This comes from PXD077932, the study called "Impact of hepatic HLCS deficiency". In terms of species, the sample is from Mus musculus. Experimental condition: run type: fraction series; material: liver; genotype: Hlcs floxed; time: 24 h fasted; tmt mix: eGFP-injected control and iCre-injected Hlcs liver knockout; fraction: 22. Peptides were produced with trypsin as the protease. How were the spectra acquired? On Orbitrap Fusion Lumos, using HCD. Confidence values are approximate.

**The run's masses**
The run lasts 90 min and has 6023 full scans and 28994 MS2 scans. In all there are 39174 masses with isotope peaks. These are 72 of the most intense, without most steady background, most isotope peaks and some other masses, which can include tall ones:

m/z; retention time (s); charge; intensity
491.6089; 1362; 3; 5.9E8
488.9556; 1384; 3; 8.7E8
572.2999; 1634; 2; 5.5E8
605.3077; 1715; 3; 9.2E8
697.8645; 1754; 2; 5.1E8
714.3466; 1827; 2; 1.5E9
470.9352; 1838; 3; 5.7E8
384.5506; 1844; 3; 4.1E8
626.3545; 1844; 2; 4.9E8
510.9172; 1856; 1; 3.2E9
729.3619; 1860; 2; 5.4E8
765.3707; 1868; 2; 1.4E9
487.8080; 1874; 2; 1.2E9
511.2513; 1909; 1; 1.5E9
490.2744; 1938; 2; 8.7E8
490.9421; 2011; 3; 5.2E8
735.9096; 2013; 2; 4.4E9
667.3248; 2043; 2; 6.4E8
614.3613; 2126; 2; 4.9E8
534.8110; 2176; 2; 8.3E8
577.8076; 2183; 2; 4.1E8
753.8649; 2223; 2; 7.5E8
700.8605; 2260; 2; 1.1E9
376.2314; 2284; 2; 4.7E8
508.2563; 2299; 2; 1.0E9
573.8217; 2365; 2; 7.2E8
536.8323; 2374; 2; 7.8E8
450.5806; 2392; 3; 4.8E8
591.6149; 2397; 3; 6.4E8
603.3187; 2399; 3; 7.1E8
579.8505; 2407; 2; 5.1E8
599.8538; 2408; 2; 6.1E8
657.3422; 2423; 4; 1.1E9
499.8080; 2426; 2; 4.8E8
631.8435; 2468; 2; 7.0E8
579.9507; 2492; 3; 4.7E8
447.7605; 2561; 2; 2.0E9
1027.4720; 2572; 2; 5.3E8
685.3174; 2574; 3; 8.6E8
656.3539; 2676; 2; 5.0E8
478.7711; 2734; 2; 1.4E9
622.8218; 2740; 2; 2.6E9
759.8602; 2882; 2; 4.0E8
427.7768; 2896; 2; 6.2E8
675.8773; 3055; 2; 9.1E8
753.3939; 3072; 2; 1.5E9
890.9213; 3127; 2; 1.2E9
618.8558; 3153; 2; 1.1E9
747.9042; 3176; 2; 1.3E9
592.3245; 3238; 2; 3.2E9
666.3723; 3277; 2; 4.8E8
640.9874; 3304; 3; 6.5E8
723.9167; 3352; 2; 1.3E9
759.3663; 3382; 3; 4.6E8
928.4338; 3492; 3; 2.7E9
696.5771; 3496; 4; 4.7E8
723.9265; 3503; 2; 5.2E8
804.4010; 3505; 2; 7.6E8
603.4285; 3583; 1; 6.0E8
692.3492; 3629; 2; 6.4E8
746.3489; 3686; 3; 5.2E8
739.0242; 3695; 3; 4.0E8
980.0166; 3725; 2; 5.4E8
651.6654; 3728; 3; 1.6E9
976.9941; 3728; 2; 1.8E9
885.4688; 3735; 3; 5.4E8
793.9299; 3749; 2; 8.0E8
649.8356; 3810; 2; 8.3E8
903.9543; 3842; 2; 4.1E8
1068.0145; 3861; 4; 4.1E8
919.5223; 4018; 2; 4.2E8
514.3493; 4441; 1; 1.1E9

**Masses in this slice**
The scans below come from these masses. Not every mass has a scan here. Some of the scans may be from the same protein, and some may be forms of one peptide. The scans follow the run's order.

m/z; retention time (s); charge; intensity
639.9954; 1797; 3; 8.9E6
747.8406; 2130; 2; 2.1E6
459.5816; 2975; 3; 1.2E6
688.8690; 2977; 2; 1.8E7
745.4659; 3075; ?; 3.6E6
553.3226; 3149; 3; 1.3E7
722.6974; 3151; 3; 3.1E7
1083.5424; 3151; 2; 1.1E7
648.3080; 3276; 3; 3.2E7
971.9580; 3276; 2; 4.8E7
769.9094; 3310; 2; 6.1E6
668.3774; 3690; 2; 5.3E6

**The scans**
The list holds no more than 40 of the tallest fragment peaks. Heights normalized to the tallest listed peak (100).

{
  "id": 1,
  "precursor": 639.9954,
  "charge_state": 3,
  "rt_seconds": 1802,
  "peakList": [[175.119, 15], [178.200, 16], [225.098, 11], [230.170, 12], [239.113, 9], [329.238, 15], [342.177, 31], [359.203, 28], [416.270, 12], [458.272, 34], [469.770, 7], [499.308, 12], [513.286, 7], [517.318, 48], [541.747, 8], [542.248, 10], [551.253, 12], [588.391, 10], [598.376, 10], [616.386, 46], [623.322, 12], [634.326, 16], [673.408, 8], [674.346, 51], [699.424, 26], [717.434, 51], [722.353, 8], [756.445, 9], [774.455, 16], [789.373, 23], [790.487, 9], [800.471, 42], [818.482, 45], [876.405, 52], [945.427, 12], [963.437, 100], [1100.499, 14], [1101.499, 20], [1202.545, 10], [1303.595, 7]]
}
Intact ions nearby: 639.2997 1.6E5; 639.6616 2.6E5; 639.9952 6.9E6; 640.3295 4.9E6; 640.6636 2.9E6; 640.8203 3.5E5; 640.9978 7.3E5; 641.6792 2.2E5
Annotated peaks: y(1) at 175.119, internal-HS at 225.098, cleaved tag at 230.170, internal-TH at 239.113, b(1) at 329.238, y(3)-NH3 at 342.177, y(3) at 359.203, b(2) at 416.270, y(4) at 458.272, b(3)-H2O at 499.308, b(3) at 517.318, y(10)-H2O^2+ at 541.747, y(10)-H2O^2+ 13C at 542.248, a(4) at 588.391, b(4)-H2O at 598.376, b(4) at 616.386, y(6) at 674.346, b(5)-H2O at 699.424, b(5) at 717.434, y(7) at 789.373, a(6) at 790.487, b(6)-H2O at 800.471, b(6) at 818.482, y(8) at 876.405, y(9)-H2O at 945.427, y(9) at 963.437, y(10) at 1100.499
Leading candidate: (tmt)-VSTVTTHSSDSEVPSR (very strong, 99%)
Source protein: Clusterin (Clu, Q06890)

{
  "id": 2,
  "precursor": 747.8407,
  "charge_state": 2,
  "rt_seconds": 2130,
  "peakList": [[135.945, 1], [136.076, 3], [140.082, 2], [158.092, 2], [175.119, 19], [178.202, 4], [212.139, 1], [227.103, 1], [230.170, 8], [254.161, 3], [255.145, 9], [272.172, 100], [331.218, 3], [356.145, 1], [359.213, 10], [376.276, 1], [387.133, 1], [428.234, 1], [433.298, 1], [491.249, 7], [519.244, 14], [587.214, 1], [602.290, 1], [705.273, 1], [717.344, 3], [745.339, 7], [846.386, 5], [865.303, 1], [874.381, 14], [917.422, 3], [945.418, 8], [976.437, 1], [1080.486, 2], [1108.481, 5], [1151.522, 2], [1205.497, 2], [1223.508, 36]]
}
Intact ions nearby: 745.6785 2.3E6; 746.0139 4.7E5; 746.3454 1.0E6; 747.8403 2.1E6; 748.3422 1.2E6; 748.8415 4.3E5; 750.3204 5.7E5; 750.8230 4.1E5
Annotated peaks: Y immonium at 136.076, y(1)-NH3 at 158.092, y(1) at 175.119, internal-PE at 227.103, cleaved tag at 230.170, y(2)-H2O at 254.161, y(2)-NH3 at 255.145, y(2) at 272.172, a(1) at 331.218, internal-PEE at 356.145, b(1) at 359.213, internal-C(cam)PE at 387.133, a(2) at 491.249, b(2) at 519.244, internal-PEEAYD at 705.273, a(4) at 717.344, b(4) at 745.339, a(5) at 846.386, b(5) at 874.381, a(6) at 917.422, b(6) at 945.418, y(8) at 976.437, a(7) at 1080.486, b(7) at 1108.481, b(8)-H2O at 1205.497, b(8) at 1223.508
Leading candidate: (tmt)-EC(cam)PEEAYDPR (very strong, 99%)
Source protein: PSME3-interacting protein (Psme3ip1, Q91WE2)

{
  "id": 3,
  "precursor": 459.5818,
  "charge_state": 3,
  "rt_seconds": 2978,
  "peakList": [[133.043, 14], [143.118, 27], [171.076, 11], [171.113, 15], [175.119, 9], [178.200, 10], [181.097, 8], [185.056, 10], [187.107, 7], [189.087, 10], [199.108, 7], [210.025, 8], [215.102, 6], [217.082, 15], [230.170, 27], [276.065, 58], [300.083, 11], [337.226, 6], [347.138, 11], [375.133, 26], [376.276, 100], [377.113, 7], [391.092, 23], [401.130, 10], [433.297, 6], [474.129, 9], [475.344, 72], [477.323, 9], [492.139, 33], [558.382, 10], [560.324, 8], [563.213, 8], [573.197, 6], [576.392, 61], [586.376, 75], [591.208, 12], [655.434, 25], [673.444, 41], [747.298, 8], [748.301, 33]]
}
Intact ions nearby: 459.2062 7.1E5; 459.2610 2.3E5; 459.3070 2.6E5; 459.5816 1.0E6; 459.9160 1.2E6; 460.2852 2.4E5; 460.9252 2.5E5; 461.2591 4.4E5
Annotated peaks: C(cam) immonium at 133.043, internal-PT-CO at 171.113, internal-PT-H2O at 181.097, internal-DV-CO at 187.107, a(2) at 189.087, internal-PT at 199.108, internal-DV at 215.102, b(2) at 217.082, cleaved tag at 230.170, internal-DC(cam) at 276.065, y(4)^2+ at 337.226, internal-C(cam)DV at 375.133, y(1) at 376.276, b(3) at 377.113, internal-DC(cam)D at 391.092, b(4)-H2O at 474.129, y(2) at 475.344, b(4) at 492.139, y(3)-H2O at 558.382, a(5) at 563.213, b(5)-H2O at 573.197, y(3) at 576.392, b(5) at 591.208, y(4)-H2O at 655.434, y(4) at 673.444
Leading candidate: TDC(cam)DVLPTVK(tmt) (very strong, 99%)
Source protein: Complement factor H (Cfh, P06909)

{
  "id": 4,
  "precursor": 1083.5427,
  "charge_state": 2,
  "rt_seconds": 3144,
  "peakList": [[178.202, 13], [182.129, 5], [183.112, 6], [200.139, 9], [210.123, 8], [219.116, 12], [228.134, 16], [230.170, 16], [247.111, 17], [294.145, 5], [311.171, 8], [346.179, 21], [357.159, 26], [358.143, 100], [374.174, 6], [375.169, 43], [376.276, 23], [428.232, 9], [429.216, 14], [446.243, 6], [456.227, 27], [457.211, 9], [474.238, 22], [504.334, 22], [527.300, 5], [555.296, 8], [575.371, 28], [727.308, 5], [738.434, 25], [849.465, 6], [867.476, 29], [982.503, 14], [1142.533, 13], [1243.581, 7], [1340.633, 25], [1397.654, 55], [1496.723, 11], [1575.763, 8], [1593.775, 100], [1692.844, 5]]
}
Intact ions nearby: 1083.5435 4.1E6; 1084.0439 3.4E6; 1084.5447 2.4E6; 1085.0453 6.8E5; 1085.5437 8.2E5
Annotated peaks: a(2) at 200.139, b(2)-H2O at 210.123, internal-VM(ox)-CO at 219.116, b(2) at 228.134, cleaved tag at 230.170, internal-VM(ox) at 247.111, b(3)-CH4SO at 311.171, internal-VM(ox)V at 346.179, b(3)-H2O at 357.159, b(3)-NH3 at 358.143, b(3) at 375.169, y(1) at 376.276, a(4) at 446.243, b(4)-H2O at 456.227, b(4)-NH3 at 457.211, b(4) at 474.238, y(2) at 504.334, b(5)-H2O at 555.296, y(3) at 575.371, y(4) at 738.434, y(5)-H2O at 849.465, y(5) at 867.476, y(6) at 982.503, y(7) at 1142.533, y(8) at 1243.581, y(9) at 1340.633, y(10) at 1397.654, y(11) at 1496.723, y(12)-H2O at 1575.763, y(12) at 1593.775, y(13) at 1692.844
Leading candidate: QVM(ox)VVPVGPTC(cam)DEYAQK(tmt) (very strong, 99%)
Source protein: Threonine--tRNA ligase 1, cytoplasmic (Tars1, Q9D0R2)

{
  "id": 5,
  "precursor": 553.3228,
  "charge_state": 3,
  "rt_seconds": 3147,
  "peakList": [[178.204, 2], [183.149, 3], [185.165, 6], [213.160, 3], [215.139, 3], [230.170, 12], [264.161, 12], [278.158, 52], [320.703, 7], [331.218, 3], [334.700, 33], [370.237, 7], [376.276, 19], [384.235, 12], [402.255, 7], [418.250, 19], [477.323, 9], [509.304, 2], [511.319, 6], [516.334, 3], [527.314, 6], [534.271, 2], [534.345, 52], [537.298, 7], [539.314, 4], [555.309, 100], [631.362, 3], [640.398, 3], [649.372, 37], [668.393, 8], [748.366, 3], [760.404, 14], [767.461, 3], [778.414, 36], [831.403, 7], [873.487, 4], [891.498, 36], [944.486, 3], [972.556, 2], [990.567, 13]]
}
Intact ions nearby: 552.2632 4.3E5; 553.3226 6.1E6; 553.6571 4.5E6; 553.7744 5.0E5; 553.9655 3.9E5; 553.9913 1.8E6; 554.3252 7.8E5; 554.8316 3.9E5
Annotated peaks: internal-IV-CO at 185.165, internal-IV at 213.160, cleaved tag at 230.170, b(3)^2+ at 278.158, b(1) at 331.218, b(4)^2+ at 334.700, y(1) at 376.276, b(5)^2+ at 384.235, b(2) at 402.255, y(2) at 477.323, y(3)-H2O at 516.334, a(3) at 527.314, y(3) at 534.345, b(3)-H2O at 537.298, b(3) at 555.309, y(4)-H2O at 631.362, a(4) at 640.398, y(4) at 649.372, b(4) at 668.393, y(5)-H2O at 760.404, b(5) at 767.461, y(5) at 778.414, y(6)-H2O at 873.487, y(6) at 891.498, y(7)-H2O at 972.556, y(7) at 990.567
Leading candidate: (tmt)-TAH(ox)IVLEDGTK(tmt) (moderate, 70%)
Source protein: Carbamoyl-phosphate synthase [ammonia], mitochondrial (Cps1, Q8C196), if the peptide is right

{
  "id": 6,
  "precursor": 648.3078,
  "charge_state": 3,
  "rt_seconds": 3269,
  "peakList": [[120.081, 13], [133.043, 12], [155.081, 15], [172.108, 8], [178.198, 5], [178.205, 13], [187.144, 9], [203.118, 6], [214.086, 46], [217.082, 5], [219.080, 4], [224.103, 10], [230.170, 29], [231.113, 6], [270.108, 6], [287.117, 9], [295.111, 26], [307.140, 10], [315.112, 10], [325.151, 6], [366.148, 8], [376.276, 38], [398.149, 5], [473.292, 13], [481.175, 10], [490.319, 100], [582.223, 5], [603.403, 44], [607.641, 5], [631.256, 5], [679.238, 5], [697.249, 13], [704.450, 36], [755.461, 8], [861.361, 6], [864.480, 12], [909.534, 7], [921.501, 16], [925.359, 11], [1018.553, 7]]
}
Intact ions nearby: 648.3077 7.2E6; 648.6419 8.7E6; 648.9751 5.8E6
Annotated peaks: F immonium at 120.081, C(cam) immonium at 133.043, internal-PG at 155.081, internal-DT at 217.082, internal-M(ox)A at 219.080, cleaved tag at 230.170, b(2)-CH4SO at 231.113, internal-DPG at 270.108, b(2) at 295.111, internal-PGC(cam) at 315.112, b(3) at 366.148, y(1) at 376.276, y(2)-NH3 at 473.292, b(4) at 481.175, y(2) at 490.319, b(5) at 582.223, y(3) at 603.403, b(6)-H2O at 679.238, b(6) at 697.249, y(4) at 704.450, b(8)-CH4SO at 861.361, y(5) at 864.480, y(6) at 921.501, b(8) at 925.359, y(7) at 1018.553
Leading candidate: FM(ox)ADTDLDPGC(cam)TLNK(tmt) (very strong, 99%)
Source protein: Threonine--tRNA ligase 1, cytoplasmic (Tars1, Q9D0R2)

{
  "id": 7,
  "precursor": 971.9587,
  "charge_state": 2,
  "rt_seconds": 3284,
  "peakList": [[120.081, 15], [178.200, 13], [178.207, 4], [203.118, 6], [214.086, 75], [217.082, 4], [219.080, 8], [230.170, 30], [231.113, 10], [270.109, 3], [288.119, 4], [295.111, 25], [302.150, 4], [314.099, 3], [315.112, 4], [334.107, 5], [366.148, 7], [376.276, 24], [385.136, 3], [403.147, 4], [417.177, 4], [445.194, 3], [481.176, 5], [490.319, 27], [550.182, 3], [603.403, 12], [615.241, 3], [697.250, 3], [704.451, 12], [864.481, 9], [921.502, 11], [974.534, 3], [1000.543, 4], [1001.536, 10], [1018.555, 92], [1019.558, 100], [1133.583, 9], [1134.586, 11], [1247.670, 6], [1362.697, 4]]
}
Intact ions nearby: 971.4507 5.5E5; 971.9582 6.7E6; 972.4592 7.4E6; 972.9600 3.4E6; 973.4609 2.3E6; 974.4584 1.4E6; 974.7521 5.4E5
Same neutral mass as scan 6, at another charge and at about the same time. Recurring here: that scan's b(6), y(1), y(2), y(3), y(4), y(5), y(6) and y(7).
Annotated peaks: F immonium at 120.081, internal-DT at 217.082, internal-M(ox)A at 219.080, cleaved tag at 230.170, b(2)-CH4SO at 231.113, internal-DPG at 270.109, internal-ADT at 288.119, b(2) at 295.111, b(3)-CH4SO at 302.150, internal-PGC(cam) at 315.112, internal-M(ox)AD at 334.107, b(3) at 366.148, y(1) at 376.276, internal-ADTD at 403.147, b(4)-CH4SO at 417.177, internal-DTDL at 445.194, b(4) at 481.176, y(2) at 490.319, y(3) at 603.403, b(6) at 697.250, y(4) at 704.451, y(5) at 864.481, y(6) at 921.502, y(7)-H2O at 1000.543, y(7)-NH3 at 1001.536, y(7) at 1018.555, y(7) 13C at 1019.558, y(8) at 1133.583, y(8) 13C at 1134.586
Leading candidate: FM(ox)ADTDLDPGC(cam)TLNK(tmt) (very strong, 99%)
Source protein: Threonine--tRNA ligase 1, cytoplasmic (Tars1, Q9D0R2)

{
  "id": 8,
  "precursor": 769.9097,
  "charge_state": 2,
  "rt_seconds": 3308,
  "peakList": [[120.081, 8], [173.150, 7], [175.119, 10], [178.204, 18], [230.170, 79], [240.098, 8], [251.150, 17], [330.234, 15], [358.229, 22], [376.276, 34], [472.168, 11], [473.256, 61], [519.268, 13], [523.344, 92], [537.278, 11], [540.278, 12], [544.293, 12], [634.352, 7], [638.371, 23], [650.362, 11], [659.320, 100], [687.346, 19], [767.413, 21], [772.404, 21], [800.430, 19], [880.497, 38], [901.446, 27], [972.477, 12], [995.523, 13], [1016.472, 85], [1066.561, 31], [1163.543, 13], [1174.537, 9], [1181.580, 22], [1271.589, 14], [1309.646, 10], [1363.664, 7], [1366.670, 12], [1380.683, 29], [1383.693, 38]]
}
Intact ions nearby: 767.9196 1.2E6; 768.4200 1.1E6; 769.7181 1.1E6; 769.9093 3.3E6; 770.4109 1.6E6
Annotated peaks: F immonium at 120.081, cleaved tag at 230.170, a(1) at 330.234, b(1) at 358.229, y(1) at 376.276, b(2) at 473.256, y(2) at 523.344, b(3) at 544.293, y(3) at 638.371, b(4) at 659.320, y(4) at 767.413, b(5) at 772.404, y(5) at 880.497, b(6) at 901.446, y(6) at 995.523, b(7) at 1016.472, y(7) at 1066.561, b(8) at 1163.543, y(8) at 1181.580
Leading candidate: (tmt)-QDADIEDFK(tmt) (very strong, 99%)
Source protein: Endoplasmic reticulum chaperone BiP (Hspa5, P20029)

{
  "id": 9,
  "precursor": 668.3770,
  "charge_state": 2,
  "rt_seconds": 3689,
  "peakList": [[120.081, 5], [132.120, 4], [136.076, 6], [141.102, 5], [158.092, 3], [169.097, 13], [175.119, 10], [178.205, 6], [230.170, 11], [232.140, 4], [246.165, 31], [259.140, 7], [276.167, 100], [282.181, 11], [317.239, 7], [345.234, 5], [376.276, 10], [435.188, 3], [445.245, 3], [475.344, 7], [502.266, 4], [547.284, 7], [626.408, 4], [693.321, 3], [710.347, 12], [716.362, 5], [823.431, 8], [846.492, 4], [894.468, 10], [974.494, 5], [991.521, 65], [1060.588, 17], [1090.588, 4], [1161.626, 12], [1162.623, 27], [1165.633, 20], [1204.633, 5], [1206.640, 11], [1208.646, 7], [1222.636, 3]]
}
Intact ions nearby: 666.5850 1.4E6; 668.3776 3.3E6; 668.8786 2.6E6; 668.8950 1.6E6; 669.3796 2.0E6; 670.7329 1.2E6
Annotated peaks: nothing assigned
Leading candidate: unassigned

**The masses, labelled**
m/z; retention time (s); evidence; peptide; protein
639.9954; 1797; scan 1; (tmt)-VSTVTTHSSDSEVPSR; Clu
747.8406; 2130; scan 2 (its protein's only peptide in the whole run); (tmt)-EC(cam)PEEAYDPR; Psme3ip1 (rests on one peptide)
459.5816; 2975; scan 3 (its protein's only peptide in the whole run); TDC(cam)DVLPTVK(tmt); Cfh (rests on one peptide)
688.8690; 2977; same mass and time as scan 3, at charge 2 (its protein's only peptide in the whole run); TDC(cam)DVLPTVK(tmt); Cfh (rests on one peptide)
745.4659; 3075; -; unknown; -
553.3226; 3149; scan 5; (tmt)-TAH(ox)IVLEDGTK(tmt) (uncertain); Cps1, if the peptide is right
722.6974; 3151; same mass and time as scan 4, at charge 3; QVM(ox)VVPVGPTC(cam)DEYAQK(tmt); Tars1
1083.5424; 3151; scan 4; QVM(ox)VVPVGPTC(cam)DEYAQK(tmt); Tars1
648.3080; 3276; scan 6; FM(ox)ADTDLDPGC(cam)TLNK(tmt); Tars1
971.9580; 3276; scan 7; FM(ox)ADTDLDPGC(cam)TLNK(tmt); Tars1
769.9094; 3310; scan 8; (tmt)-QDADIEDFK(tmt); Hspa5
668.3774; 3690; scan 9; unknown; -

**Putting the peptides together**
- Scans 4, 6 and 7: 2 peptides of Threonine--tRNA ligase 1, cytoplasmic (Tars1, Q9D0R2). These scans cover residues 619-635 and 645-659 of its 722 residues.